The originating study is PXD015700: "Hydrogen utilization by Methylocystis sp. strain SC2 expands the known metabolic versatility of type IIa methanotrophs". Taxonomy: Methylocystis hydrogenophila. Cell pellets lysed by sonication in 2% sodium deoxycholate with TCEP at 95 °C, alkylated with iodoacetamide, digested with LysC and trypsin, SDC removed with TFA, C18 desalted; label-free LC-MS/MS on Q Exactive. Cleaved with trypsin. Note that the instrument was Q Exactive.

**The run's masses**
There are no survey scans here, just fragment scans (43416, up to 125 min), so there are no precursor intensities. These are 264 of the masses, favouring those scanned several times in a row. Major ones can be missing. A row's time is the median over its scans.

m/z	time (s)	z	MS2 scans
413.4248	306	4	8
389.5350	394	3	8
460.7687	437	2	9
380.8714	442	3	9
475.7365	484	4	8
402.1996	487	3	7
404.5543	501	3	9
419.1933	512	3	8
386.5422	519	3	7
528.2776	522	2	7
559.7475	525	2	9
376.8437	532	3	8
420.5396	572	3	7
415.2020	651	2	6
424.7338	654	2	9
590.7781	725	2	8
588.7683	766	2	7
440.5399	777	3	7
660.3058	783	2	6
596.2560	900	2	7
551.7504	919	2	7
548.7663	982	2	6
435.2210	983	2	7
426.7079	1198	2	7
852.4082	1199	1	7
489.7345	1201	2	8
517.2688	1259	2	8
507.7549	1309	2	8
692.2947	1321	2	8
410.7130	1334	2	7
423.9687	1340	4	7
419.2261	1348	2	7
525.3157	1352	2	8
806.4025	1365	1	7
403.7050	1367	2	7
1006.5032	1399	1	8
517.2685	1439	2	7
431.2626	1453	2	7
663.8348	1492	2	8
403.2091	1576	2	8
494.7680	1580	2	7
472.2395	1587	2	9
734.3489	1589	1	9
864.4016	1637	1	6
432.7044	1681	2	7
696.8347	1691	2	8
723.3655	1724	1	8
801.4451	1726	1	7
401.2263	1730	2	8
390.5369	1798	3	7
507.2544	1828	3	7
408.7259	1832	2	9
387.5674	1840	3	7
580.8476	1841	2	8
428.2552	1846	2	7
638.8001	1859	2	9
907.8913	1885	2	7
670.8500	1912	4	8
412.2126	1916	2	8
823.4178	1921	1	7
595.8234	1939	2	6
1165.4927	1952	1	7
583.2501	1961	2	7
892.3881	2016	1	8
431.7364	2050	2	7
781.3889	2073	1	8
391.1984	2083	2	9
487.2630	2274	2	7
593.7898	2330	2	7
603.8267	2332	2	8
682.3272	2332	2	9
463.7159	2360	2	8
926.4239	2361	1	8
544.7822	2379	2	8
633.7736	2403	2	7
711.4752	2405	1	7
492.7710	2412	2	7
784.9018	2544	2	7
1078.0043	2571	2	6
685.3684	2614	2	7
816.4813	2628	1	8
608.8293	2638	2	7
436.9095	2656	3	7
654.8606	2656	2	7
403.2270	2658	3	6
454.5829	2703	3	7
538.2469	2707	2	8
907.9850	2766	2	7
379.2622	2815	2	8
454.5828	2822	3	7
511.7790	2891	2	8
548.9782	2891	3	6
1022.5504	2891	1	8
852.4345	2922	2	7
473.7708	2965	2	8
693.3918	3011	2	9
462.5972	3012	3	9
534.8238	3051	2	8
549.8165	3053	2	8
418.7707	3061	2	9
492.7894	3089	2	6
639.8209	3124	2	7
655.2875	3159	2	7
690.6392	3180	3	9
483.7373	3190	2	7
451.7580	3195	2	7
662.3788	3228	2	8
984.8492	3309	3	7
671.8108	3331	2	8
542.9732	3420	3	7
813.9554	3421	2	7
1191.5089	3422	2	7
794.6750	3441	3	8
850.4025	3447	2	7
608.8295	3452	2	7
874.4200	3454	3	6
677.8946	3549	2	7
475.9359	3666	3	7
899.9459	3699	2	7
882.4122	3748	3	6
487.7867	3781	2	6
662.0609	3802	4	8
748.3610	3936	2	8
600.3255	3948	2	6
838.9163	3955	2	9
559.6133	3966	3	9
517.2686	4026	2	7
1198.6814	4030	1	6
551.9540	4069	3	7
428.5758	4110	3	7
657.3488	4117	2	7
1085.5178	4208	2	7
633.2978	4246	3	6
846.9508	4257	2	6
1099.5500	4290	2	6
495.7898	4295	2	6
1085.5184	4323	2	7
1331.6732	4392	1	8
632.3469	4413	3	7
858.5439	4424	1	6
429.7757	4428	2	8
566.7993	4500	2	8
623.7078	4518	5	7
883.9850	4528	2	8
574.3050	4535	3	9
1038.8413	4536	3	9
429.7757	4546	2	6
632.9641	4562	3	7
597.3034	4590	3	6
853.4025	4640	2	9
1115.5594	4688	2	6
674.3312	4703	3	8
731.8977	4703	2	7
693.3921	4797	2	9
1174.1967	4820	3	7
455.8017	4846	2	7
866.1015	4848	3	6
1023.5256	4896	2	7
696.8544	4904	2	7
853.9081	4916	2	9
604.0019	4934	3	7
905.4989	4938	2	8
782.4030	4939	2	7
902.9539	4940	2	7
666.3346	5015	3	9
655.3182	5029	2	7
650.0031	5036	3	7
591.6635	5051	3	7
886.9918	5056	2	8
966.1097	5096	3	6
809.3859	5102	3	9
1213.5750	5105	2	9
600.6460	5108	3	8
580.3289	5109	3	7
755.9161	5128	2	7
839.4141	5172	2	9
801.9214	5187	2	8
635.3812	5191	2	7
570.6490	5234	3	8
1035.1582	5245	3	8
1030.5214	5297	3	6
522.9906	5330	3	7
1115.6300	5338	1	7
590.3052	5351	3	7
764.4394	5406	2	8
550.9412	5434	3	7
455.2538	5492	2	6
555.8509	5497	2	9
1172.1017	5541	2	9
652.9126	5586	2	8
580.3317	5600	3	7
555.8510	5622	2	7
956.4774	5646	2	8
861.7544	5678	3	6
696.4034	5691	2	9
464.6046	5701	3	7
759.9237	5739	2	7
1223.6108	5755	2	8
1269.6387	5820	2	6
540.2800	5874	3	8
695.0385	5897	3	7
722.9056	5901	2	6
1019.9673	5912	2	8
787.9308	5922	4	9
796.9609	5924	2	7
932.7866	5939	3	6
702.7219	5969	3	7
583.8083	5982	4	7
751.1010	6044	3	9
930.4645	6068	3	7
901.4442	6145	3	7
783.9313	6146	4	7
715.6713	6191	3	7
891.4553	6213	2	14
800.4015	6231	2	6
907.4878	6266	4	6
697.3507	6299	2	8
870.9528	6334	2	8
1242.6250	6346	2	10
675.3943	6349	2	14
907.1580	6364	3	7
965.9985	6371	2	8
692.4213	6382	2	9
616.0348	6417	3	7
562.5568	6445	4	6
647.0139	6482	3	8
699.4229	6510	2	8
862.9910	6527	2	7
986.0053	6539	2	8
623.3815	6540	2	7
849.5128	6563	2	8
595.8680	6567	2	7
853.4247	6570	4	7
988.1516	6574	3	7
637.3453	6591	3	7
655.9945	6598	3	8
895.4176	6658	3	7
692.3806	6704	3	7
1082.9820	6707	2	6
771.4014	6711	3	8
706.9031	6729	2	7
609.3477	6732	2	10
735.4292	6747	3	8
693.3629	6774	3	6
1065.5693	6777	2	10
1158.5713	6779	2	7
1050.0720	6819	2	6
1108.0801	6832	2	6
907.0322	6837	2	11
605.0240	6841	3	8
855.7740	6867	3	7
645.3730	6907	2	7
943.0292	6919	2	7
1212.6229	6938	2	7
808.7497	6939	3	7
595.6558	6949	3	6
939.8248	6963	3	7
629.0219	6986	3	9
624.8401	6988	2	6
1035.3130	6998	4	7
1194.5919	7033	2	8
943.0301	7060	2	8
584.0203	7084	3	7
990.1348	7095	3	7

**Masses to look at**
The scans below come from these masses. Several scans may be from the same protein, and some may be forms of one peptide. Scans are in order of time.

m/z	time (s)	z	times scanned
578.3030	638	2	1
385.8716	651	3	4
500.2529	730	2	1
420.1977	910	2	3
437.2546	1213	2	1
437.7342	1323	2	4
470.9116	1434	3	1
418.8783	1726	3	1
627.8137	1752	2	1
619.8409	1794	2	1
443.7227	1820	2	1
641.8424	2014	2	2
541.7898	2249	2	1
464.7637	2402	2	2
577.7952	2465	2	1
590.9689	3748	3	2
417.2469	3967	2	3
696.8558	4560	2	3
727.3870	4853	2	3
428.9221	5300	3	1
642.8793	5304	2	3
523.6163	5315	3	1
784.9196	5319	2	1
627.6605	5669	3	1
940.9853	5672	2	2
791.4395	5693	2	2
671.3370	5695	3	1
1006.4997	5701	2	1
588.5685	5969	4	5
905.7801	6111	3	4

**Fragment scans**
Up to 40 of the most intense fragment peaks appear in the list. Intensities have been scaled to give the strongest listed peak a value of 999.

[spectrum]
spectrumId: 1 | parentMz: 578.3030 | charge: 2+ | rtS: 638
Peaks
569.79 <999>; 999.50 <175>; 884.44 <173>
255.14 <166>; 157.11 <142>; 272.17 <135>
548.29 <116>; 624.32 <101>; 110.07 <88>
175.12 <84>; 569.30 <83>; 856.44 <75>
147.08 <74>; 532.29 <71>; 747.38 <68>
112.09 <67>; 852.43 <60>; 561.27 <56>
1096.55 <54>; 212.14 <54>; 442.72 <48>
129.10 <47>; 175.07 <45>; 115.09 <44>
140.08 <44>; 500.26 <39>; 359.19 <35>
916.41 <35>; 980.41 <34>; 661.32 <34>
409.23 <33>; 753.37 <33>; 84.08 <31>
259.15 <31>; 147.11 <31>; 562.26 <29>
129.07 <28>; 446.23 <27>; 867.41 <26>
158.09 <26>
Interpretation: RFVESQHPR 99%
Peak identities: [(175.12, "y1"), (272.17, "y2"), (409.23, "y3"), (624.32, "y5"), (753.37, "y6"), (852.43, "y7"), (999.50, "y8"), (500.26, "y8 2+"), (532.29, "b4"), (747.38, "b6"), (884.44, "b7"), (442.72, "b7 2+"), (157.11, "y1-H2O"), (158.09, "y1-NH3"), (255.14, "y2-NH3"), (867.41, "b7-NH3"), (856.44, "a7"), (569.30, "precursor-H2O 2+"), (569.79, "precursor-NH3 2+"), (110.07, "imm. H"), (112.09, "imm. R-NH3")]

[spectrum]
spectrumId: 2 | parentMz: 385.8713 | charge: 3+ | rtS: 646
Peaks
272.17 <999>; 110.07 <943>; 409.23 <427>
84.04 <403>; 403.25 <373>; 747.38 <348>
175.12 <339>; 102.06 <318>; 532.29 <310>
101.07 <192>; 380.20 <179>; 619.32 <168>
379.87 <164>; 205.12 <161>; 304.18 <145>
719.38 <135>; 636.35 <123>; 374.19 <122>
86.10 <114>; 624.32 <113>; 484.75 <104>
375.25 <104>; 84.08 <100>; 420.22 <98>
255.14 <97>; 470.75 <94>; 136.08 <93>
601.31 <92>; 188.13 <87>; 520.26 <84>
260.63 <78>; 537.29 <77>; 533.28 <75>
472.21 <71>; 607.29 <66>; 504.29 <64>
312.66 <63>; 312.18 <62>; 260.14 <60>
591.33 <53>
Same neutral mass as scan 1, at another charge and at about the same time. Recurring here: that scan's b4, b6, y1, y2, y3 and y5.
Interpretation: RFVESQHPR 99%
Peak identities: [(175.12, "y1"), (272.17, "y2"), (409.23, "y3"), (205.12, "y3 2+"), (537.29, "y4"), (624.32, "y5"), (312.66, "y5 2+"), (304.18, "b2"), (403.25, "b3"), (532.29, "b4"), (619.32, "b5"), (747.38, "b6"), (374.19, "b6 2+"), (255.14, "y2-NH3"), (520.26, "y4-NH3"), (260.63, "y4-NH3 2+"), (607.29, "y5-NH3"), (601.31, "b5-H2O"), (375.25, "a3"), (504.29, "a4"), (591.33, "a5"), (719.38, "a6"), (379.87, "precursor-H2O 3+"), (380.20, "precursor-NH3 3+"), (84.04, "imm. E-H2O"), (101.07, "imm. Q"), (102.06, "imm. E"), (110.07, "imm. H")]

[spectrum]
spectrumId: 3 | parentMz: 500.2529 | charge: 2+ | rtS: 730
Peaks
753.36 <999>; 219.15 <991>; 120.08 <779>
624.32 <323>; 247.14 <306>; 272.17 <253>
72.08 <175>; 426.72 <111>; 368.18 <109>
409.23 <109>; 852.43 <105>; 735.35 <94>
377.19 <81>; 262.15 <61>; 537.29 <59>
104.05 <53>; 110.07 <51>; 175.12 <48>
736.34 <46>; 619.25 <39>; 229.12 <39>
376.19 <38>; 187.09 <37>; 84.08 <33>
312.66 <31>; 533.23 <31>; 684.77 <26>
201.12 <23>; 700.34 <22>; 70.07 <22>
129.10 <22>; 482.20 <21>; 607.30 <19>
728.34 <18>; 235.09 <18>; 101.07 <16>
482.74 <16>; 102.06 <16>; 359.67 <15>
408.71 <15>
Relative to scan 1, the neutral mass is about 156.10 Da lighter. The peaks in common include that scan's y1, y2, y3, y5, y6 and y7. Shifted by that mass: scan 1's b4 to 376.19 (b3 here), b7 to 728.34 (b6 here).
Interpretation: FVESQHPR 99%
Peak identities: [(175.12, "y1"), (272.17, "y2"), (409.23, "y3"), (537.29, "y4"), (624.32, "y5"), (312.66, "y5 2+"), (753.36, "y6"), (377.19, "y6 2+"), (852.43, "y7"), (426.72, "y7 2+"), (247.14, "b2"), (376.19, "b3"), (728.34, "b6"), (607.30, "y5-NH3"), (735.35, "y6-H2O"), (736.34, "y6-NH3"), (368.18, "y6-H2O 2+"), (219.15, "a2"), (700.34, "a6"), (201.12, "VE-CO internal"), (229.12, "VE internal"), (482.20, "ESQH internal"), (70.07, "imm. P"), (72.08, "imm. V"), (101.07, "imm. Q"), (102.06, "imm. E"), (110.07, "imm. H"), (120.08, "imm. F")]

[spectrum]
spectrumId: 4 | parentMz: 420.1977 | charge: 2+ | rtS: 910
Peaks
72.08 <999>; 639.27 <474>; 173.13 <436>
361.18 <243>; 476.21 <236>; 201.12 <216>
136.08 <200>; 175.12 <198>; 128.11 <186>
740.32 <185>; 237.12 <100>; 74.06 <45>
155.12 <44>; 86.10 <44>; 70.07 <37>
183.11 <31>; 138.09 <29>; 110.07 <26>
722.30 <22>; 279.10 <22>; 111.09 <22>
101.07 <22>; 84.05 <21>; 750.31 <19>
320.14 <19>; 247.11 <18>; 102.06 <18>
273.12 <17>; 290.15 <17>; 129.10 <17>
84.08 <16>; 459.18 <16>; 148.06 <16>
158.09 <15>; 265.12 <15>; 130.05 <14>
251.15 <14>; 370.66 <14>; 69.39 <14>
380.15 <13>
Interpretation: VTYDADR 99%
Peak identities: [(175.12, "y1"), (290.15, "y2"), (361.18, "y3"), (476.21, "y4"), (639.27, "y5"), (320.14, "y5 2+"), (740.32, "y6"), (370.66, "y6 2+"), (201.12, "b2"), (158.09, "y1-NH3"), (273.12, "y2-NH3"), (459.18, "y4-NH3"), (722.30, "y6-H2O"), (183.11, "b2-H2O"), (173.13, "a2"), (237.12, "TY-CO internal"), (247.11, "TY-H2O internal"), (265.12, "TY internal"), (279.10, "YD internal"), (380.15, "TYD internal"), (72.08, "imm. V"), (74.06, "imm. T"), (136.08, "imm. Y")]

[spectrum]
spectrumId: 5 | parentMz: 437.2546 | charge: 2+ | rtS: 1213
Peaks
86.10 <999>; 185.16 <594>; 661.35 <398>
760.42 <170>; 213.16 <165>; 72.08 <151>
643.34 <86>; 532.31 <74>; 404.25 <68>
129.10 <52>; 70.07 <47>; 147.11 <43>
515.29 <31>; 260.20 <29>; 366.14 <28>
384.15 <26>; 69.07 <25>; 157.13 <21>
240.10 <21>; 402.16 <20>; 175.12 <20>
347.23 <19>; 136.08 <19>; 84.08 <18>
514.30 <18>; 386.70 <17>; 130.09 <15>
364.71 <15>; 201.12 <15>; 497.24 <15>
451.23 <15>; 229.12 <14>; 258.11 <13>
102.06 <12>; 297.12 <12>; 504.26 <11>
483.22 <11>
Interpretation: IVEQGSIK 99%
Peak identities: [(147.11, "y1"), (260.20, "y2"), (347.23, "y3"), (404.25, "y4"), (532.31, "y5"), (661.35, "y6"), (760.42, "y7"), (213.16, "b2"), (129.10, "y1-H2O"), (130.09, "y1-NH3"), (514.30, "y5-H2O"), (643.34, "y6-H2O"), (185.16, "a2"), (201.12, "SI internal"), (229.12, "VE internal"), (240.10, "EQ-H2O internal"), (258.11, "EQ internal"), (402.16, "EQGS internal"), (72.08, "imm. V"), (84.08, "imm. K-NH3"), (86.10, "imm. L/I"), (102.06, "imm. E")]

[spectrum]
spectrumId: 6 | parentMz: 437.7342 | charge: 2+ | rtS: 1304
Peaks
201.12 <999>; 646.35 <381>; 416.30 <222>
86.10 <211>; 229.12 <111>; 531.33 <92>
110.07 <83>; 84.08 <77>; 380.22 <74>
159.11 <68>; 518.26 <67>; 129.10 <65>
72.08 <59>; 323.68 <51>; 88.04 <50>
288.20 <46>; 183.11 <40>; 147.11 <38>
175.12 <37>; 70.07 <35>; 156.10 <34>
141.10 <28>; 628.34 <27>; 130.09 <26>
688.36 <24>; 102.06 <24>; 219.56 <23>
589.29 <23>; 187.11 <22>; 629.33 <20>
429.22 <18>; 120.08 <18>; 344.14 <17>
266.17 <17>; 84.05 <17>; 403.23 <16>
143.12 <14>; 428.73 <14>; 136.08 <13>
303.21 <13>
Interpretation: DIDDLRK 99%
Peak identities: [(147.11, "y1"), (303.21, "y2"), (416.30, "y3"), (531.33, "y4"), (266.17, "y4 2+"), (646.35, "y5"), (323.68, "y5 2+"), (380.22, "y6 2+"), (229.12, "b2"), (344.14, "b3"), (129.10, "y1-H2O"), (130.09, "y1-NH3"), (628.34, "y5-H2O"), (629.33, "y5-NH3"), (88.04, "a1"), (201.12, "a2"), (428.73, "precursor-H2O 2+"), (429.22, "precursor-NH3 2+"), (84.08, "imm. K-NH3"), (86.10, "imm. L/I")]

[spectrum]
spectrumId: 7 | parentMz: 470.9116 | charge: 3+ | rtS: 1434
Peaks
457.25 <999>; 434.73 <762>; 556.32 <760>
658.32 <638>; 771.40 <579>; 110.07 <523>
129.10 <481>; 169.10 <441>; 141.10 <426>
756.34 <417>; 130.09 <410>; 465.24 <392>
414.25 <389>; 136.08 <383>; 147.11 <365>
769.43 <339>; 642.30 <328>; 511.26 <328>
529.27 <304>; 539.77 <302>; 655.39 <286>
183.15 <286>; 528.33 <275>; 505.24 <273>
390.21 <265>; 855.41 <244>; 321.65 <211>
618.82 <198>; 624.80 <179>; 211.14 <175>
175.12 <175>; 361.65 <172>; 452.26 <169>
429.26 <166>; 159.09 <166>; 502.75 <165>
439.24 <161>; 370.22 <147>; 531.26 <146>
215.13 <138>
Interpretation: RVNSVVNHDGWK 99%
Peak identities: [(147.11, "y1"), (390.21, "y3"), (505.24, "y4"), (642.30, "y5"), (321.65, "y5 2+"), (756.34, "y6"), (855.41, "y7"), (370.22, "b3"), (457.25, "b4"), (556.32, "b5"), (655.39, "b6"), (769.43, "b7"), (511.26, "b9 2+"), (539.77, "b10 2+"), (129.10, "y1-H2O"), (130.09, "y1-NH3"), (618.82, "y11-H2O 2+"), (439.24, "b4-H2O"), (502.75, "b9-NH3 2+"), (531.26, "b10-NH3 2+"), (429.26, "a4"), (528.33, "a5"), (465.24, "precursor-NH3 3+"), (110.07, "imm. H"), (159.09, "imm. W")]

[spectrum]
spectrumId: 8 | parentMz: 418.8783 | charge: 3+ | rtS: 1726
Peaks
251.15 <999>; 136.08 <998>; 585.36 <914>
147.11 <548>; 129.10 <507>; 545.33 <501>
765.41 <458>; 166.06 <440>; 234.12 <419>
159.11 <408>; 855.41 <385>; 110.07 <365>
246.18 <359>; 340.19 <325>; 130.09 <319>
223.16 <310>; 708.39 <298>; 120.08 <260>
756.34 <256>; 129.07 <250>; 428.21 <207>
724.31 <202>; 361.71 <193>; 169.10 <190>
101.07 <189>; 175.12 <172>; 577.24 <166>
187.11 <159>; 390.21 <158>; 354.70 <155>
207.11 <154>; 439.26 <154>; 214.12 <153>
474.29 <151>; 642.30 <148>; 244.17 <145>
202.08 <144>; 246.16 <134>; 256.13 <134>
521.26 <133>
Compared with scan 7, this peptide measures about 156.10 Da lighter. Shared peaks include scan 7's y1, y3, y5, y6 and y7. Shifted by that mass: scan 7's b3 to 214.12 (b2 here).
Interpretation: VNSVVNHDGWK 99%
Peak identities: [(147.11, "y1"), (390.21, "y3"), (642.30, "y5"), (756.34, "y6"), (855.41, "y7"), (428.21, "y7 2+"), (521.26, "y9 2+"), (214.12, "b2"), (129.10, "y1-H2O"), (130.09, "y1-NH3"), (110.07, "imm. H")]
Apparently also in the isolation window: AGYAEVVK, charge 2, m/z 418.73; its peaks: b2 129.07, y2 246.18, y4 474.29, y5 545.33, y6 708.39, y7 765.41

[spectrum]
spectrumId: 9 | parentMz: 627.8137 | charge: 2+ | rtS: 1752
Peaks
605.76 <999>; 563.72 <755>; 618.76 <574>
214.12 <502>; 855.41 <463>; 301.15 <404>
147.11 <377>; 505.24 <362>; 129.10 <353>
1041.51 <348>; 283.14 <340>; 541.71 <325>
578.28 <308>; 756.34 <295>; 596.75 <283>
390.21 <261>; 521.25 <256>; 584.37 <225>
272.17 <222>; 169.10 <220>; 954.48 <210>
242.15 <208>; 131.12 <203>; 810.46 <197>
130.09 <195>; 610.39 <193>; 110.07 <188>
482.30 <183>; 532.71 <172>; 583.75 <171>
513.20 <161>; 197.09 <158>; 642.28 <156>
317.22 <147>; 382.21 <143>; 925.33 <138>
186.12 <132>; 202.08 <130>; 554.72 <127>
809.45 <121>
Same neutral mass as scan 8, in a different charge state and at about the same time. The peaks in common include that scan's b2, y1, y3, y6, y7 and y9 2+.
Interpretation: VNSVVNHDGWK 99%
Peak identities: [(147.11, "y1"), (390.21, "y3"), (505.24, "y4"), (756.34, "y6"), (855.41, "y7"), (954.48, "y8"), (1041.51, "y9"), (521.25, "y9 2+"), (578.28, "y10 2+"), (214.12, "b2"), (301.15, "b3"), (129.10, "y1-H2O"), (130.09, "y1-NH3"), (197.09, "b2-NH3"), (283.14, "b3-H2O"), (382.21, "b4-H2O"), (186.12, "a2"), (202.08, "NS internal"), (110.07, "imm. H")]

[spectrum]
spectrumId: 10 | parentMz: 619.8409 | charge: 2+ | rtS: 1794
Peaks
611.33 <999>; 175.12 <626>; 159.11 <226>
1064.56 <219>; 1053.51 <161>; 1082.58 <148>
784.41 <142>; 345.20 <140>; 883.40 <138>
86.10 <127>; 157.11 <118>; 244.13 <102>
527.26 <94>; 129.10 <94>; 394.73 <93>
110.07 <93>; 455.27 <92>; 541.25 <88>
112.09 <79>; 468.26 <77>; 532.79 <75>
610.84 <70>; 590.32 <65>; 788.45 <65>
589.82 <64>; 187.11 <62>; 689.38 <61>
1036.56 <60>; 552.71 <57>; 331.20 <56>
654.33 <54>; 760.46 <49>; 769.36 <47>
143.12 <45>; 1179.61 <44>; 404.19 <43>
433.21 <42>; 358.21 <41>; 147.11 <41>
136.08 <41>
Interpretation: RGLQPHVFER 99%
Peak identities: [(175.12, "y1"), (784.41, "y6"), (1082.58, "y9"), (455.27, "b4"), (689.38, "b6"), (345.20, "b6 2+"), (788.45, "b7"), (394.73, "b7 2+"), (468.26, "b8 2+"), (1064.56, "b9"), (532.79, "b9 2+"), (157.11, "y1-H2O"), (760.46, "a7"), (610.84, "precursor-H2O 2+"), (611.33, "precursor-NH3 2+"), (86.10, "imm. L/I"), (110.07, "imm. H"), (112.09, "imm. R-NH3")]

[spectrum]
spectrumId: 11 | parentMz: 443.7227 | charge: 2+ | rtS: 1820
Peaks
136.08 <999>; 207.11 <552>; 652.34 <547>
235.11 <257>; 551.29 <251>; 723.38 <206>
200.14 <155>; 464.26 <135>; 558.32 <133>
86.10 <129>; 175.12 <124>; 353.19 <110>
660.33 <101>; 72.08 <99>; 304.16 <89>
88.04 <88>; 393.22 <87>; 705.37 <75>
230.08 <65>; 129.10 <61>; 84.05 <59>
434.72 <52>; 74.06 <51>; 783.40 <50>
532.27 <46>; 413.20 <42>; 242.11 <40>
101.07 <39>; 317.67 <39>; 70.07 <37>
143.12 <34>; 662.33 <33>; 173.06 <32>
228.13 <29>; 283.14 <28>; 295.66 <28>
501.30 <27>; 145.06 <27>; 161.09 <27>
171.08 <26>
Interpretation: YATSAFAR 99%
Peak identities: [(175.12, "y1"), (393.22, "y3"), (464.26, "y4"), (551.29, "y5"), (652.34, "y6"), (723.38, "y7"), (235.11, "b2"), (317.67, "y6-H2O 2+"), (705.37, "y7-H2O"), (353.19, "y7-H2O 2+"), (207.11, "a2"), (434.72, "precursor-H2O 2+"), (74.06, "imm. T"), (136.08, "imm. Y")]

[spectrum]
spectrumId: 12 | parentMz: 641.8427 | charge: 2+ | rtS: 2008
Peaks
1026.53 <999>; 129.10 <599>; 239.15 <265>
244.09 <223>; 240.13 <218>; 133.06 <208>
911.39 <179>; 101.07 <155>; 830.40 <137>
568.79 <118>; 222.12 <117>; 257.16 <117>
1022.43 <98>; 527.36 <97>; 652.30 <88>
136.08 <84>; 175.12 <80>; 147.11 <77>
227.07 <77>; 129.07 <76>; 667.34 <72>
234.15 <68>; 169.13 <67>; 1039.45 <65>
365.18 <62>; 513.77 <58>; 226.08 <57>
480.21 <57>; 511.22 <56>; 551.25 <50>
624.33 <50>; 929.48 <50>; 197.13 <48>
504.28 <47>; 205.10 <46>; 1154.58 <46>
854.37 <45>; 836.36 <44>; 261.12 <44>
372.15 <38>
Interpretation: KQPVYYVTER 99%
Peak identities: [(175.12, "y1"), (504.28, "y4"), (667.34, "y5"), (830.40, "y6"), (929.48, "y7"), (1026.53, "y8"), (513.77, "y8 2+"), (1154.58, "y9"), (257.16, "b2"), (568.79, "y9-H2O 2+"), (239.15, "b2-H2O"), (240.13, "b2-NH3"), (169.13, "PV-CO internal"), (197.13, "PV internal"), (101.07, "imm. Q"), (136.08, "imm. Y")]
Apparently also in the isolation window: DQQGWTADM(+15.99)SK, charge 2, m/z 641.77; its peaks: y1 147.11, y2 234.15, b2 244.09, b3 372.15, y7 854.37, y8 911.39, y9 1039.45

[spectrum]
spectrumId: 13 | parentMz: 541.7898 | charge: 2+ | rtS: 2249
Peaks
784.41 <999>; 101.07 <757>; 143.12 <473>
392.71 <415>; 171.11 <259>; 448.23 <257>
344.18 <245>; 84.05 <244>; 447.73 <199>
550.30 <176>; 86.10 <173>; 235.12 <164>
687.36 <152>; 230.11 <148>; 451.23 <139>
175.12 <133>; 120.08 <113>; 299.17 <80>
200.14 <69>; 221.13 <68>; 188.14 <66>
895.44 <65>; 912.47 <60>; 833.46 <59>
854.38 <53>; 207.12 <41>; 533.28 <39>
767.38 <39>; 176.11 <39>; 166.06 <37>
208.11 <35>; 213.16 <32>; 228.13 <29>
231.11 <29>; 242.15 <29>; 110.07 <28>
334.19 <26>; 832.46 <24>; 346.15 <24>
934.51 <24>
Relative to scan 10, this peptide measures about 156.10 Da lighter. The peaks in common include scan 10's y1 and y6. Moved by the same mass: that scan's b4 to 299.17 (b3 here), b6 to 533.28 (b5 here).
Interpretation: GLQPHVFER 99%
Peak identities: [(175.12, "y1"), (451.23, "y3"), (550.30, "y4"), (687.36, "y5"), (344.18, "y5 2+"), (784.41, "y6"), (392.71, "y6 2+"), (912.47, "y7"), (171.11, "b2"), (299.17, "b3"), (533.28, "b5"), (767.38, "y6-NH3"), (895.44, "y7-NH3"), (447.73, "y7-H2O 2+"), (448.23, "y7-NH3 2+"), (143.12, "a2"), (207.12, "PH-CO internal"), (235.12, "PH internal"), (242.15, "LQ internal"), (334.19, "PHV internal"), (84.05, "imm. E-H2O"), (86.10, "imm. L/I"), (101.07, "imm. Q"), (110.07, "imm. H"), (120.08, "imm. F")]

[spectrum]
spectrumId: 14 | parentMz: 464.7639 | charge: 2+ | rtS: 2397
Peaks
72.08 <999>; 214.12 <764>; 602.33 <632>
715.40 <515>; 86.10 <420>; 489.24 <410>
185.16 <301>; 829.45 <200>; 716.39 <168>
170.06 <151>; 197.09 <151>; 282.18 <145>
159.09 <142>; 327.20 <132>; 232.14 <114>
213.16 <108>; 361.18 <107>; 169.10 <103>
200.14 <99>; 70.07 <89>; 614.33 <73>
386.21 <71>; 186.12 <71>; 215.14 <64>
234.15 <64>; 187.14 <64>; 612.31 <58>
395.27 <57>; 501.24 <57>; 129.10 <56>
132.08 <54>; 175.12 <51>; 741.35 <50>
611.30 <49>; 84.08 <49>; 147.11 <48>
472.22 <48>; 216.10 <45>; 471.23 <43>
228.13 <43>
Interpretation: VNILQEGR 99%
Peak identities: [(175.12, "y1"), (232.14, "y2"), (361.18, "y3"), (489.24, "y4"), (602.33, "y5"), (829.45, "y7"), (214.12, "b2"), (327.20, "b3"), (471.23, "y4-H2O"), (472.22, "y4-NH3"), (197.09, "b2-NH3"), (186.12, "a2"), (200.14, "NI-CO internal"), (228.13, "NI internal"), (72.08, "imm. V"), (86.10, "imm. L/I")]

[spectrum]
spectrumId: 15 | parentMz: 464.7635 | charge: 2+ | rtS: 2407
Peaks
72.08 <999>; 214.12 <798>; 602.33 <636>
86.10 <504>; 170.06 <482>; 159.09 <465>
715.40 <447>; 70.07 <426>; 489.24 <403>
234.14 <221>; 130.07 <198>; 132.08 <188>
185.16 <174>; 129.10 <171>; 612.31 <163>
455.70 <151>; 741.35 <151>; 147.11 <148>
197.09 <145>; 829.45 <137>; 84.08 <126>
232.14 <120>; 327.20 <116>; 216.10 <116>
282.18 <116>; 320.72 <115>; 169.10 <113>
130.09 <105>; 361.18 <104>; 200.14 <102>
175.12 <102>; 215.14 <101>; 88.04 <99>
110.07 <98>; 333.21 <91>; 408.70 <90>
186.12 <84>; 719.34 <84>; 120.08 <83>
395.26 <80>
Same precursor as scan 14 and at about the same time. Shared peaks include scan 14's b2, b3, y1, y2, y3, y4, y5 and y7.
Interpretation: VNILQEGR 99%
Peak identities: [(175.12, "y1"), (232.14, "y2"), (361.18, "y3"), (489.24, "y4"), (602.33, "y5"), (715.40, "y6"), (829.45, "y7"), (214.12, "b2"), (327.20, "b3"), (197.09, "b2-NH3"), (186.12, "a2"), (72.08, "imm. V"), (86.10, "imm. L/I")]

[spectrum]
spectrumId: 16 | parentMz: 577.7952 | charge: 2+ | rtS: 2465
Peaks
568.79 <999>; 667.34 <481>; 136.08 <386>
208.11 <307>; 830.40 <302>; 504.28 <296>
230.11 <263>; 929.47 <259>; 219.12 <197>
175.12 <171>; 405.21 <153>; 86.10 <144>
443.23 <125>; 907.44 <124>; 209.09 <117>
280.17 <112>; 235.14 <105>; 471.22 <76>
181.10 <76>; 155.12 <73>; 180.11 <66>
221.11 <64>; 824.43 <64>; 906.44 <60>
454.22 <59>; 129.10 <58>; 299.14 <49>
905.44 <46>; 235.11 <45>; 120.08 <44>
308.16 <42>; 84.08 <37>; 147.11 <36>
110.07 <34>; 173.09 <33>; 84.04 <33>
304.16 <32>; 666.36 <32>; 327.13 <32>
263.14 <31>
Compared with scan 12, this peptide measures about 128.10 Da lighter. Recurring here: scan 12's y1, y4, y5, y6 and y7.
Interpretation: QPVYYVTER 99%
Peak identities: [(175.12, "y1"), (304.16, "y2"), (405.21, "y3"), (504.28, "y4"), (667.34, "y5"), (830.40, "y6"), (929.47, "y7"), (208.11, "b2-H2O"), (209.09, "b2-NH3"), (308.16, "b3-NH3"), (471.22, "b4-NH3"), (568.79, "precursor-H2O 2+"), (235.14, "VY-CO internal"), (263.14, "VY internal"), (299.14, "YY-CO internal"), (327.13, "YY internal"), (84.04, "imm. E-H2O"), (136.08, "imm. Y")]

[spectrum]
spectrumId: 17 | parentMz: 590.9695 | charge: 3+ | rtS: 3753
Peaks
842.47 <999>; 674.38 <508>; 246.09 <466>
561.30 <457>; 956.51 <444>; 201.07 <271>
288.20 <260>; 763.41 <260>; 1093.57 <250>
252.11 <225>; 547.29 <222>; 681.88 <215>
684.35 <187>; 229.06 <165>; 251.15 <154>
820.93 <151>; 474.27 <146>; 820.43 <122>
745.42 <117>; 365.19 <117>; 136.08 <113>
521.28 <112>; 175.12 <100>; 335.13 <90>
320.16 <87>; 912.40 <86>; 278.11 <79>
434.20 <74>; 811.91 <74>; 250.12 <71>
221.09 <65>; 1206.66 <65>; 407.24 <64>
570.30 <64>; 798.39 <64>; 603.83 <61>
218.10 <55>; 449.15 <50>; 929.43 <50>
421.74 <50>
Interpretation: MNYGVIHNPALSGEIR 99%
Peak identities: [(175.12, "y1"), (288.20, "y2"), (474.27, "y4"), (561.30, "y5"), (674.38, "y6"), (745.42, "y7"), (842.47, "y8"), (421.74, "y8 2+"), (956.51, "y9"), (1093.57, "y10"), (547.29, "y10 2+"), (1206.66, "y11"), (603.83, "y11 2+"), (681.88, "y13 2+"), (763.41, "y14 2+"), (820.43, "y15 2+"), (246.09, "b2"), (929.43, "b8"), (811.91, "y15-NH3 2+"), (229.06, "b2-NH3"), (449.15, "b4-NH3"), (912.40, "b8-NH3"), (218.10, "a2"), (221.09, "YG internal"), (250.12, "NY-CO internal"), (251.15, "IH internal"), (252.11, "HN internal"), (278.11, "NY internal"), (320.16, "YGV internal"), (335.13, "NYG internal"), (365.19, "IHN internal"), (407.24, "GVIH internal"), (434.20, "NYGV internal"), (136.08, "imm. Y"), (820.93, "y15 2+ isotope")]

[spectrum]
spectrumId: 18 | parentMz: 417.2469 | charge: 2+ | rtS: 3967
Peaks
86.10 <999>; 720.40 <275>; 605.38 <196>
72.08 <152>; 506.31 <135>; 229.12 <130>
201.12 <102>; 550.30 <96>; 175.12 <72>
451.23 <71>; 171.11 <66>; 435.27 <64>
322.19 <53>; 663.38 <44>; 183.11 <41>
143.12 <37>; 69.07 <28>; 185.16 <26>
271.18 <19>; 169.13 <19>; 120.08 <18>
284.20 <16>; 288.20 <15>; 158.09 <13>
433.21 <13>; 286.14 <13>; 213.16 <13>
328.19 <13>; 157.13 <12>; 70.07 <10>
Interpretation: IDVAFIR 99%
Peak identities: [(175.12, "y1"), (288.20, "y2"), (435.27, "y3"), (506.31, "y4"), (605.38, "y5"), (720.40, "y6"), (229.12, "b2"), (328.19, "b3"), (158.09, "y1-NH3"), (271.18, "y2-NH3"), (201.12, "a2"), (286.14, "DVA internal"), (72.08, "imm. V"), (86.10, "imm. L/I"), (120.08, "imm. F")]
Apparently also in the isolation window: LGLVEFR, charge 2, m/z 417.25; its peaks: b2 171.11, b3 284.20, y2 322.19, y3 451.23, y4 550.30, y5 663.38

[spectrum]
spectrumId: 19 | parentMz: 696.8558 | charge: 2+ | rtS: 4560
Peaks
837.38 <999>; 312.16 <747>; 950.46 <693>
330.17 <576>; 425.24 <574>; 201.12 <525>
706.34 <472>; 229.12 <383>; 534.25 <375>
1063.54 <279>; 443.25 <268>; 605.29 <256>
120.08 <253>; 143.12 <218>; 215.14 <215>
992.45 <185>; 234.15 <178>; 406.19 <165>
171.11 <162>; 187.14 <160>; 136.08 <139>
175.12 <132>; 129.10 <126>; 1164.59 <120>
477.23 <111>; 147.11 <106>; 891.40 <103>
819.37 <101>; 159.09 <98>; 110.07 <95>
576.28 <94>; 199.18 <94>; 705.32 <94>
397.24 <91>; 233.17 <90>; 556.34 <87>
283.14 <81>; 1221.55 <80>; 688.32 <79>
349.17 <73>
Interpretation: DLTLIMTAGAGDSK 99%
Peak identities: [(147.11, "y1"), (234.15, "y2"), (349.17, "y3"), (406.19, "y4"), (477.23, "y5"), (534.25, "y6"), (605.29, "y7"), (706.34, "y8"), (837.38, "y9"), (950.46, "y10"), (1063.54, "y11"), (1164.59, "y12"), (229.12, "b2"), (330.17, "b3"), (443.25, "b4"), (129.10, "y1-H2O"), (688.32, "y8-H2O"), (819.37, "y9-H2O"), (312.16, "b3-H2O"), (425.24, "b4-H2O"), (201.12, "a2"), (187.14, "LT-CO internal"), (215.14, "LT internal")]

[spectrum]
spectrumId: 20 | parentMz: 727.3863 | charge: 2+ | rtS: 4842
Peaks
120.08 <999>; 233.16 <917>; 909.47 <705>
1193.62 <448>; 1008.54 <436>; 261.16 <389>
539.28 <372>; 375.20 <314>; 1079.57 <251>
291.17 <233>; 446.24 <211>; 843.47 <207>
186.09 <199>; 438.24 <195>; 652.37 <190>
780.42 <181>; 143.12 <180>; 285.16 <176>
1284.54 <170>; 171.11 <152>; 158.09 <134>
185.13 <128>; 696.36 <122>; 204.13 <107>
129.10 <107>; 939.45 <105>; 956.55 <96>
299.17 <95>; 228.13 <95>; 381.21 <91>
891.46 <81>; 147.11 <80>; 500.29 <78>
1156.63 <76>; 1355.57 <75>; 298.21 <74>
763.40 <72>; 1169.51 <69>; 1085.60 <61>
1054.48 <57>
Interpretation: FLNAVEQITFSGK 99%
Peak identities: [(147.11, "y1"), (204.13, "y2"), (291.17, "y3"), (438.24, "y4"), (539.28, "y5"), (652.37, "y6"), (780.42, "y7"), (909.47, "y8"), (1008.54, "y9"), (1079.57, "y10"), (1193.62, "y11"), (261.16, "b2"), (375.20, "b3"), (446.24, "b4"), (129.10, "y1-H2O"), (763.40, "y7-NH3"), (891.46, "y8-H2O"), (233.16, "a2"), (143.12, "AV-CO internal"), (158.09, "NA-CO internal"), (171.11, "AV internal"), (186.09, "NA internal"), (228.13, "LN internal"), (285.16, "NAV internal"), (299.17, "LNA internal"), (120.08, "imm. F")]

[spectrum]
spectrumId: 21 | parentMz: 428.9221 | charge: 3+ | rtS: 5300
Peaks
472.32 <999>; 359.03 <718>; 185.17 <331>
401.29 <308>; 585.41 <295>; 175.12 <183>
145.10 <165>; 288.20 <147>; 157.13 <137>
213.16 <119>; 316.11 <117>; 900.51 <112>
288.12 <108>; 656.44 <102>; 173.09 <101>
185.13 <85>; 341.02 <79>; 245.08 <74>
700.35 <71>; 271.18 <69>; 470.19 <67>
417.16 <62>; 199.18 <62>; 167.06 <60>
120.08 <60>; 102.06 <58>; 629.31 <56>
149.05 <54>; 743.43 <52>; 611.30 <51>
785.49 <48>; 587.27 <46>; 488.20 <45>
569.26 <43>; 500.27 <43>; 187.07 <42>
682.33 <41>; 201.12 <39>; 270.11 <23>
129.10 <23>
Interpretation: VITADEAIALIR 99%
Peak identities: [(175.12, "y1"), (288.20, "y2"), (401.29, "y3"), (472.32, "y4"), (585.41, "y5"), (656.44, "y6"), (785.49, "y7"), (900.51, "y8"), (213.16, "b2"), (500.27, "b5"), (629.31, "b6"), (700.35, "b7"), (271.18, "y2-NH3"), (611.30, "b6-H2O"), (682.33, "b7-H2O"), (185.17, "a2"), (145.10, "TA-CO internal"), (157.13, "AI-CO internal"), (173.09, "TA internal"), (185.13, "AI internal"), (187.07, "AD internal"), (245.08, "DE internal"), (270.11, "TAD-H2O internal"), (288.12, "TAD internal"), (316.11, "ADE internal"), (417.16, "TADE internal"), (102.06, "imm. E")]

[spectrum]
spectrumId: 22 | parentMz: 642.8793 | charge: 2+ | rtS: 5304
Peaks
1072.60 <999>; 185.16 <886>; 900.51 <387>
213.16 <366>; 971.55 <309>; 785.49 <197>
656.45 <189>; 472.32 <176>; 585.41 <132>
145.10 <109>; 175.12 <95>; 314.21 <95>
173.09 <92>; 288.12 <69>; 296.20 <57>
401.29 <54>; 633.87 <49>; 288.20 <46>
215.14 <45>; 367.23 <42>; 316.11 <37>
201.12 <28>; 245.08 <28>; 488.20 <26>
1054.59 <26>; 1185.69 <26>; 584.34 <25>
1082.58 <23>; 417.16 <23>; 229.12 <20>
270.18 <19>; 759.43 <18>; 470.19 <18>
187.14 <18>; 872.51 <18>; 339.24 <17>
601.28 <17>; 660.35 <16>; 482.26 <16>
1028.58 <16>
Same neutral mass as scan 21, in a different charge state and at about the same time. Shared peaks include that scan's y1, y2, y3, y4, y5, y6, y7 and y8.
Interpretation: VITADEAIALIR 99%
Peak identities: [(175.12, "y1"), (288.20, "y2"), (401.29, "y3"), (472.32, "y4"), (585.41, "y5"), (656.45, "y6"), (785.49, "y7"), (900.51, "y8"), (971.55, "y9"), (1072.60, "y10"), (1185.69, "y11"), (213.16, "b2"), (314.21, "b3"), (1054.59, "y10-H2O"), (584.34, "y11-H2O 2+"), (296.20, "b3-H2O"), (367.23, "b4-H2O"), (482.26, "b5-H2O"), (185.16, "a2"), (633.87, "precursor-H2O 2+"), (145.10, "TA-CO internal"), (173.09, "TA internal"), (187.14, "IT-CO internal"), (215.14, "IT internal"), (245.08, "DE internal"), (288.12, "TAD internal"), (316.11, "ADE internal"), (417.16, "TADE internal")]

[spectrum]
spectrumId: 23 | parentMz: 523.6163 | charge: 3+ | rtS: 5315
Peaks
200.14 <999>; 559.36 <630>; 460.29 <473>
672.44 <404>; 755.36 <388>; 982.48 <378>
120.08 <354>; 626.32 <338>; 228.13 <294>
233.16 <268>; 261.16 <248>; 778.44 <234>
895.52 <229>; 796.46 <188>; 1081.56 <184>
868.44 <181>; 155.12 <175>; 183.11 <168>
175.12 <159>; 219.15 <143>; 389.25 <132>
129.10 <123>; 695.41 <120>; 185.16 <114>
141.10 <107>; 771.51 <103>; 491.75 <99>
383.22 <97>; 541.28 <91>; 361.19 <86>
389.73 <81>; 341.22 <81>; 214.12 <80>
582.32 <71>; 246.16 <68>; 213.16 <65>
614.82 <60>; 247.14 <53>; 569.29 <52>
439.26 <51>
Interpretation: NILFVNLEGWHAR 99%
Peak identities: [(175.12, "y1"), (246.16, "y2"), (383.22, "y3"), (569.29, "y4"), (626.32, "y5"), (755.36, "y6"), (868.44, "y7"), (982.48, "y8"), (491.75, "y8 2+"), (1081.56, "y9"), (541.28, "y9 2+"), (614.82, "y10 2+"), (228.13, "b2"), (341.22, "b3"), (200.14, "a2"), (214.12, "VN internal"), (219.15, "FV-CO internal"), (233.16, "LF-CO internal"), (247.14, "FV internal"), (261.16, "LF internal"), (361.19, "FVN internal"), (120.08, "imm. F")]
Apparently also in the isolation window: AGLKPDITVIVATIR, charge 3, m/z 522.99; its peaks: y3 389.25, y4 460.29, y5 559.36, b6 582.32, y6 672.44, b7 695.41, y7 771.51, b8 796.46, b9 895.52

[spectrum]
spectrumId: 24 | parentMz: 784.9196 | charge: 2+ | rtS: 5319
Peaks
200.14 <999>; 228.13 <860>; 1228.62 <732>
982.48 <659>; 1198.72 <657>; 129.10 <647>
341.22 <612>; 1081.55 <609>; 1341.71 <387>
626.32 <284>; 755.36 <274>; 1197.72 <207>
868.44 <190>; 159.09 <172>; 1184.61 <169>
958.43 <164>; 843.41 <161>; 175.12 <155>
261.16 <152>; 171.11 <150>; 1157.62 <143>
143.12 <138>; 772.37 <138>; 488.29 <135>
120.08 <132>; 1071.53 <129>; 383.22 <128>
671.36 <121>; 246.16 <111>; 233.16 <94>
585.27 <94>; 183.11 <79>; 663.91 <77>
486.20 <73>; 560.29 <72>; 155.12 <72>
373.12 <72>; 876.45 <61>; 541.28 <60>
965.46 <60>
The same neutral mass as scan 23, in a different charge state and at about the same time. Shared peaks include scan 23's y2, y3, y5, y6, y7, y8, y9 and y9 2+.
Interpretation: NILFVNLEGWHAR 99%
Peak identities: [(175.12, "y1"), (246.16, "y2"), (383.22, "y3"), (626.32, "y5"), (755.36, "y6"), (868.44, "y7"), (982.48, "y8"), (1081.55, "y9"), (541.28, "y9 2+"), (1228.62, "y10"), (1341.71, "y11"), (671.36, "y11 2+"), (228.13, "b2"), (341.22, "b3"), (488.29, "b4"), (965.46, "y8-NH3"), (200.14, "a2"), (233.16, "LF-CO internal"), (261.16, "LF internal"), (120.08, "imm. F"), (159.09, "imm. W")]

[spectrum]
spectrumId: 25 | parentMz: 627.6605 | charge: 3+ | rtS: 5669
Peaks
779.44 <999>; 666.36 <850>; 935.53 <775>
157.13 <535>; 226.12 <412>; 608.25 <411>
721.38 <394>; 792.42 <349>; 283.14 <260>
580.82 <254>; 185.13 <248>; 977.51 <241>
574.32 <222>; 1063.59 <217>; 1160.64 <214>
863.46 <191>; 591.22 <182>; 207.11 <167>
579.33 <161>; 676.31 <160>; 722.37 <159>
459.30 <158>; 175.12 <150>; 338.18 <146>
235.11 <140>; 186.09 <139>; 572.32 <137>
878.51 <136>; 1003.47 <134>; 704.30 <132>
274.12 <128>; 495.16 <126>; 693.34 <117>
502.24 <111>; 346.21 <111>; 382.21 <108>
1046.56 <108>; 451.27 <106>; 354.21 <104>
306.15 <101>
Interpretation: IC(+57.02)GYNLPQGVISQLYR 99%
Peak identities: [(175.12, "y1"), (338.18, "y2"), (451.27, "y3"), (579.33, "y4"), (666.36, "y5"), (779.44, "y6"), (878.51, "y7"), (935.53, "y8"), (1063.59, "y9"), (1160.64, "y10"), (580.82, "y10 2+"), (274.12, "b2"), (608.25, "b5"), (1003.47, "b9"), (1046.56, "y9-NH3"), (572.32, "y10-NH3 2+"), (591.22, "b5-NH3"), (186.09, "QG internal"), (226.12, "PQ internal"), (283.14, "PQG internal"), (382.21, "PQGV internal"), (495.16, "C(+57.02)GYN internal")]
Apparently also in the isolation window: ALSFAEANVNAAFDLAQK, charge 3, m/z 627.32; its peaks: b2 185.13, y3 346.21, y4 459.30, y5 574.32, y7 792.42, y8 863.46, y9 977.51

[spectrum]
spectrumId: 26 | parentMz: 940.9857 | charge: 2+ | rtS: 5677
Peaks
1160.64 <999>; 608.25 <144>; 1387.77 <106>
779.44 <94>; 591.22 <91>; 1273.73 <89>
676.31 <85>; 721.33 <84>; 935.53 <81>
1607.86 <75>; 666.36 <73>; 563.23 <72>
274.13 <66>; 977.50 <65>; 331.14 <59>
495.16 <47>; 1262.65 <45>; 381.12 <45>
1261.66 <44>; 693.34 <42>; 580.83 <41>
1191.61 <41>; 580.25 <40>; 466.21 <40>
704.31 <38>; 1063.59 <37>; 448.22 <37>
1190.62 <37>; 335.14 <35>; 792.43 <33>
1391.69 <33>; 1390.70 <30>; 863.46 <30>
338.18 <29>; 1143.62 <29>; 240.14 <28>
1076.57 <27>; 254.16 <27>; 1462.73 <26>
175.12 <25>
The same neutral mass as scan 25, at another charge and at about the same time. Shared peaks include scan 25's b5, y2, y5, y6, y8, y9, y10 and y10 2+.
Interpretation: IC(+57.02)GYNLPQGVISQLYR 99%
Peak identities: [(338.18, "y2"), (666.36, "y5"), (779.44, "y6"), (935.53, "y8"), (1063.59, "y9"), (1160.64, "y10"), (580.83, "y10 2+"), (1273.73, "y11"), (1387.77, "y12"), (1607.86, "y14"), (331.14, "b3"), (608.25, "b5"), (721.33, "b6"), (1143.62, "y10-NH3"), (591.22, "b5-NH3"), (704.31, "b6-NH3"), (580.25, "a5"), (693.34, "a6"), (335.14, "GYN internal"), (381.12, "C(+57.02)GY internal"), (448.22, "GYNL internal"), (495.16, "C(+57.02)GYN internal")]
Apparently also in the isolation window: ALSFAEANVNAAFDLAQK, charge 2, m/z 940.48; its peaks: y7 792.43, y8 863.46, y9 977.50, y10 1076.57, y11 1190.62, y12 1261.66, y13 1390.70

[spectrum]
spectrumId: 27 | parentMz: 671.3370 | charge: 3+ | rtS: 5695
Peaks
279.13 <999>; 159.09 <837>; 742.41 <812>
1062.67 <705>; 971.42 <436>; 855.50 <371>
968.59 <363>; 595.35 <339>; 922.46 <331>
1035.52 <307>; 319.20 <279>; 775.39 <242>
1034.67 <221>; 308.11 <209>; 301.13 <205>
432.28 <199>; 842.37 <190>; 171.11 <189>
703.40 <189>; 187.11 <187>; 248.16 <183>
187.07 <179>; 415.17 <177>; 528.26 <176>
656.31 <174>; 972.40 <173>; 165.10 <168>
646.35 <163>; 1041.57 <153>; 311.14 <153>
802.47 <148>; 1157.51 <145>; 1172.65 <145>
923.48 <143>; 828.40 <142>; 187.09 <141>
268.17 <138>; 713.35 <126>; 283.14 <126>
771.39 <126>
Interpretation: YHNIQGEEWLFYIATK 99%
Peak identities: [(248.16, "y2"), (319.20, "y3"), (432.28, "y4"), (595.35, "y5"), (742.41, "y6"), (855.50, "y7"), (1041.57, "y8"), (301.13, "b2"), (415.17, "b3"), (528.26, "b4"), (656.31, "b5"), (842.37, "b7"), (971.42, "b8"), (1157.51, "b9"), (187.07, "GE internal"), (283.14, "FY-CO internal"), (311.14, "FY internal"), (159.09, "imm. W")]

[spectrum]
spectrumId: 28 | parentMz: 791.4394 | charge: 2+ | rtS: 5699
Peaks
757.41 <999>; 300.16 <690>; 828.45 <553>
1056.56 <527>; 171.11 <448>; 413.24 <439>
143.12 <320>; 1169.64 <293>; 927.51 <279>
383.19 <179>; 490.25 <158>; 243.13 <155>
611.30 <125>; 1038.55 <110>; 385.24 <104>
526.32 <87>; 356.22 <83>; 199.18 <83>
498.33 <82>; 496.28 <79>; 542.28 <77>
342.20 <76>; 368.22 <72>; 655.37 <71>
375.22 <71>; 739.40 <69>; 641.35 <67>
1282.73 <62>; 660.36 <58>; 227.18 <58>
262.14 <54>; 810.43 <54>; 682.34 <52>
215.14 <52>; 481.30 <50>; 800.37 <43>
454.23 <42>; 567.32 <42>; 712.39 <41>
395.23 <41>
Interpretation: GLELIEVAPGIDIDK 99%
Peak identities: [(262.14, "y2"), (375.22, "y3"), (490.25, "y4"), (660.36, "y6"), (757.41, "y7"), (828.45, "y8"), (927.51, "y9"), (1056.56, "y10"), (1169.64, "y11"), (1282.73, "y12"), (171.11, "b2"), (300.16, "b3"), (413.24, "b4"), (526.32, "b5"), (655.37, "b6"), (739.40, "y7-H2O"), (810.43, "y8-H2O"), (1038.55, "y10-H2O"), (395.23, "b4-H2O"), (143.12, "a2"), (385.24, "a4"), (498.33, "a5"), (199.18, "LI-CO internal"), (215.14, "LE-CO internal"), (227.18, "LI internal"), (243.13, "LE internal"), (342.20, "IEV internal"), (356.22, "LEL internal"), (383.19, "PGID internal"), (496.28, "PGIDI internal"), (611.30, "PGIDID internal")]

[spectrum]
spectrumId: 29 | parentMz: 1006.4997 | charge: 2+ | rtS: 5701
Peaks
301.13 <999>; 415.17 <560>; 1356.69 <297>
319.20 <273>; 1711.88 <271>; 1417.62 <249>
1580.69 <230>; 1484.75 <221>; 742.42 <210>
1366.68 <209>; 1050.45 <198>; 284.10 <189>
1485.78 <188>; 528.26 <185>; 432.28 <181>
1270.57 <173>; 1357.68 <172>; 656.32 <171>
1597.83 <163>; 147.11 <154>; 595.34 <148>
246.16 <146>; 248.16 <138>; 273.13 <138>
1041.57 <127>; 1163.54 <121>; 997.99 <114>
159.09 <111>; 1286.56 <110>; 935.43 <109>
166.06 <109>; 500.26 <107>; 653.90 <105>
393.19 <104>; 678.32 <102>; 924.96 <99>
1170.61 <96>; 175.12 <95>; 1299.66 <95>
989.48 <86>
The same neutral mass as scan 27, in a different charge state and at about the same time. The peaks in common include scan 27's b4, b5, y2, y3, y4, y5, y6 and y8.
Interpretation: YHNIQGEEWLFYIATK 99%
Peak identities: [(147.11, "y1"), (248.16, "y2"), (319.20, "y3"), (432.28, "y4"), (595.34, "y5"), (742.42, "y6"), (1041.57, "y8"), (1170.61, "y9"), (1299.66, "y10"), (1356.69, "y11"), (1484.75, "y12"), (1597.83, "y13"), (1711.88, "y14"), (924.96, "y15 2+"), (301.13, "b2"), (415.17, "b3"), (528.26, "b4"), (656.32, "b5"), (1270.57, "b10"), (1580.69, "b12"), (273.13, "a2"), (500.26, "a4"), (997.99, "precursor-NH3 2+"), (159.09, "imm. W")]

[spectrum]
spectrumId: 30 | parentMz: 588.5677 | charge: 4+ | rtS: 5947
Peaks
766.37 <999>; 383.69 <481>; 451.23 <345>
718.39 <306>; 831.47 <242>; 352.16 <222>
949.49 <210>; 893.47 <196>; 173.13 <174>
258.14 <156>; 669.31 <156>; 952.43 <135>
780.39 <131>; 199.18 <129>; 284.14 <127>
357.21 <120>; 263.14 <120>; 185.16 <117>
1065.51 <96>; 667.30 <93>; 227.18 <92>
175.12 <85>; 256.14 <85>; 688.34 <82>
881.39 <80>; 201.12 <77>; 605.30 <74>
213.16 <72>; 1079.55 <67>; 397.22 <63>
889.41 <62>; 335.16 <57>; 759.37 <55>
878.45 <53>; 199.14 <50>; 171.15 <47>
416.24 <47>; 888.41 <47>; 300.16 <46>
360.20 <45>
Interpretation: DVHIPGILVSAVVVADPPEMHR 85% or something else 15%
Peak identities: [(175.12, "y1"), (669.31, "y5"), (335.16, "y5 2+"), (766.37, "y6"), (383.69, "y6 2+"), (881.39, "y7"), (952.43, "y8"), (352.16, "b3"), (258.14, "VSA internal"), (357.21, "VSAV internal")]
Apparently also in the isolation window: SIMSDVLQEAVNDANR, charge 3, m/z 587.95; its peaks: b2 201.12, y3 360.20, y6 688.34, y7 759.37, y8 888.41

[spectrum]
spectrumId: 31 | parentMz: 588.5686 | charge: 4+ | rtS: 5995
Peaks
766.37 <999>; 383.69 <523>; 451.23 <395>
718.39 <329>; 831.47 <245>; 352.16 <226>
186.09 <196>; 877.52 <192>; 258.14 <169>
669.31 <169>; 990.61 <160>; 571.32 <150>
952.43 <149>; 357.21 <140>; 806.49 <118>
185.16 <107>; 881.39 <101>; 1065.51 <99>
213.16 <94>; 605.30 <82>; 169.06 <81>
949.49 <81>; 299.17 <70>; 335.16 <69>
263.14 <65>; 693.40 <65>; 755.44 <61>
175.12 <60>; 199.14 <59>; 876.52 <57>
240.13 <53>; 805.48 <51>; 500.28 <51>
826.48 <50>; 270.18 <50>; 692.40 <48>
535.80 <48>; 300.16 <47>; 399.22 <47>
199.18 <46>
Same precursor as scan 30. Recurring here: scan 30's b3, y1, y5, y5 2+, y6, y6 2+, y7 and y8.
Interpretation: DVHIPGILVSAVVVADPPEMHR 90%
Peak identities: [(175.12, "y1"), (669.31, "y5"), (335.16, "y5 2+"), (766.37, "y6"), (383.69, "y6 2+"), (881.39, "y7"), (952.43, "y8"), (352.16, "b3"), (240.13, "VSA-H2O internal"), (258.14, "VSA internal"), (270.18, "AVV internal"), (357.21, "VSAV internal")]

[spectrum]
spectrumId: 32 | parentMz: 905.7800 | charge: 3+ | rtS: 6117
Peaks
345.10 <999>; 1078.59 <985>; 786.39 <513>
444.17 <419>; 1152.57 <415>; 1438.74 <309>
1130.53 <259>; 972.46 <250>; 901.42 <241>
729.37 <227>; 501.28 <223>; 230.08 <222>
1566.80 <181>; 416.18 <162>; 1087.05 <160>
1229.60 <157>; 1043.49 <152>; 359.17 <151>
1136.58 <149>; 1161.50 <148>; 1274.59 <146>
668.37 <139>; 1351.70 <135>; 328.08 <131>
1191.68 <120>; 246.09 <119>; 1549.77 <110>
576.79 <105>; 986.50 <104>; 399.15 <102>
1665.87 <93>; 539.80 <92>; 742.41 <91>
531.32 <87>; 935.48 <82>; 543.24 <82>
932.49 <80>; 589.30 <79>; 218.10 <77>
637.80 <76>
Interpretation: DNDVVTTTGFVQSC(+57.02)IPEALHAALEK 99%
Peak identities: [(531.32, "y5"), (668.37, "y6"), (1078.59, "y10"), (539.80, "y10 2+"), (1191.68, "y11"), (1351.70, "y12"), (1438.74, "y13"), (1566.80, "y14"), (1665.87, "y15"), (935.48, "y17 2+"), (1087.05, "y20 2+"), (1136.58, "y21 2+"), (230.08, "b2"), (345.10, "b3"), (444.17, "b4"), (543.24, "b5"), (1549.77, "y14-NH3"), (328.08, "b3-NH3"), (416.18, "a4")]

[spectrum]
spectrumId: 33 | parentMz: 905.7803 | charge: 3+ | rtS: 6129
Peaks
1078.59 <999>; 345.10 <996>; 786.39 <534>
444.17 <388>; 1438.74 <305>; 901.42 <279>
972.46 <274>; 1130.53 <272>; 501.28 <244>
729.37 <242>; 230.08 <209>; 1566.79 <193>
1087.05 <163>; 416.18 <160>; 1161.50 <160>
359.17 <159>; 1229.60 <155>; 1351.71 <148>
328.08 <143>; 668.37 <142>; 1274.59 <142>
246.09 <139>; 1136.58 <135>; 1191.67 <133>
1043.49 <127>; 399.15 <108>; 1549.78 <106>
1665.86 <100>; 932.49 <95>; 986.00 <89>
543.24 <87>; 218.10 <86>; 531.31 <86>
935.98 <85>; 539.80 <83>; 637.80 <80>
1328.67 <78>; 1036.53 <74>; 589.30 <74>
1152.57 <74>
The same precursor as scan 32 and at about the same time. Shared peaks include scan 32's y10 2+, y11, y12, y13, y14, y15, y20 2+ and y21 2+.
Interpretation: DNDVVTTTGFVQSC(+57.02)IPEALHAALEK 99%
Peak identities: [(531.31, "y5"), (668.37, "y6"), (1078.59, "y10"), (539.80, "y10 2+"), (1191.67, "y11"), (1351.71, "y12"), (1438.74, "y13"), (1566.79, "y14"), (1665.86, "y15"), (986.00, "y18 2+"), (1036.53, "y19 2+"), (1087.05, "y20 2+"), (1136.58, "y21 2+"), (230.08, "b2"), (345.10, "b3"), (444.17, "b4"), (543.24, "b5"), (1549.78, "y14-NH3"), (328.08, "b3-NH3"), (416.18, "a4")]

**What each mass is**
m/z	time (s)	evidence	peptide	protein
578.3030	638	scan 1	RFVESQHPR	Acyl CoA:acetate/3-ketoacid CoA transferase (A0ABX6EHZ8)
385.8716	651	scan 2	RFVESQHPR	Acyl CoA:acetate/3-ketoacid CoA transferase (A0ABX6EHZ8)
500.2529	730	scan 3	FVESQHPR	Acyl CoA:acetate/3-ketoacid CoA transferase (A0ABX6EHZ8)
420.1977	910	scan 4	VTYDADR	Acyl CoA:acetate/3-ketoacid CoA transferase (A0ABX6EHZ8)
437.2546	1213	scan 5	IVEQGSIK	Acyl CoA:acetate/3-ketoacid CoA transferase (A0ABX6EHZ8)
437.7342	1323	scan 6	DIDDLRK	Acyl CoA:acetate/3-ketoacid CoA transferase (A0ABX6EHZ8)
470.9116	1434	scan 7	RVNSVVNHDGWK	Acyl CoA:acetate/3-ketoacid CoA transferase (A0ABX6EHZ8)
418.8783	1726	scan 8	VNSVVNHDGWK	Acyl CoA:acetate/3-ketoacid CoA transferase (A0ABX6EHZ8)
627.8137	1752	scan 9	VNSVVNHDGWK	Acyl CoA:acetate/3-ketoacid CoA transferase (A0ABX6EHZ8)
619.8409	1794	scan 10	RGLQPHVFER	Acyl CoA:acetate/3-ketoacid CoA transferase (A0ABX6EHZ8)
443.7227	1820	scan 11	YATSAFAR	Acyl CoA:acetate/3-ketoacid CoA transferase (A0ABX6EHZ8)
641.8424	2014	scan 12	KQPVYYVTER	Acyl CoA:acetate/3-ketoacid CoA transferase (A0ABX6EHZ8)
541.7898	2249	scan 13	GLQPHVFER	Acyl CoA:acetate/3-ketoacid CoA transferase (A0ABX6EHZ8)
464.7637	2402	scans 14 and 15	VNILQEGR	Acyl CoA:acetate/3-ketoacid CoA transferase (A0ABX6EHZ8)
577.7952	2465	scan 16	QPVYYVTER	Acyl CoA:acetate/3-ketoacid CoA transferase (A0ABX6EHZ8)
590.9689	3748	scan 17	MNYGVIHNPALSGEIR	Acyl CoA:acetate/3-ketoacid CoA transferase (A0ABX6EHZ8)
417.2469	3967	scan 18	IDVAFIR	Acyl CoA:acetate/3-ketoacid CoA transferase (A0ABX6EHZ8)
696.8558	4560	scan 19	DLTLIMTAGAGDSK	Acyl CoA:acetate/3-ketoacid CoA transferase (A0ABX6EHZ8)
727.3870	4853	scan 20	FLNAVEQITFSGK	Acyl CoA:acetate/3-ketoacid CoA transferase (A0ABX6EHZ8)
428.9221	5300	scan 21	VITADEAIALIR	Acyl CoA:acetate/3-ketoacid CoA transferase (A0ABX6EHZ8)
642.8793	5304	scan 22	VITADEAIALIR	Acyl CoA:acetate/3-ketoacid CoA transferase (A0ABX6EHZ8)
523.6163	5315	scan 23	NILFVNLEGWHAR	Acyl CoA:acetate/3-ketoacid CoA transferase (A0ABX6EHZ8)
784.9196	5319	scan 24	NILFVNLEGWHAR	Acyl CoA:acetate/3-ketoacid CoA transferase (A0ABX6EHZ8)
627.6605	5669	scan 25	IC(+57.02)GYNLPQGVISQLYR	Acyl CoA:acetate/3-ketoacid CoA transferase (A0ABX6EHZ8)
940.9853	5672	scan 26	IC(+57.02)GYNLPQGVISQLYR	Acyl CoA:acetate/3-ketoacid CoA transferase (A0ABX6EHZ8)
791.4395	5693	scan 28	GLELIEVAPGIDIDK	Acyl CoA:acetate/3-ketoacid CoA transferase (A0ABX6EHZ8)
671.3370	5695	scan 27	YHNIQGEEWLFYIATK	a variant or close relative of Acyl CoA:acetate/3-ketoacid CoA transferase (A0ABX6EHZ8)
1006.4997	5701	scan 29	YHNIQGEEWLFYIATK	a variant or close relative of Acyl CoA:acetate/3-ketoacid CoA transferase (A0ABX6EHZ8)
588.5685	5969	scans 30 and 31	DVHIPGILVSAVVVADPPEMHR	Acyl CoA:acetate/3-ketoacid CoA transferase (A0ABX6EHZ8)
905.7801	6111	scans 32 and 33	DNDVVTTTGFVQSC(+57.02)IPEALHAALEK	Acyl CoA:acetate/3-ketoacid CoA transferase (A0ABX6EHZ8)

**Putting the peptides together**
- Scans 1, 2, 3, 4, 5, 6, 7, 8, 9, 10, 11, 12, 13, 14, 15, 16, 17, 18, 19, 20, 21, 22, 23, 24, 25, 26, 27, 28, 29, 30, 31, 32 and 33: 24 peptides of Acyl CoA:acetate/3-ketoacid CoA transferase (F7D13_09825, A0ABX6EHZ8, Methylocystis rosea) or of its close relatives.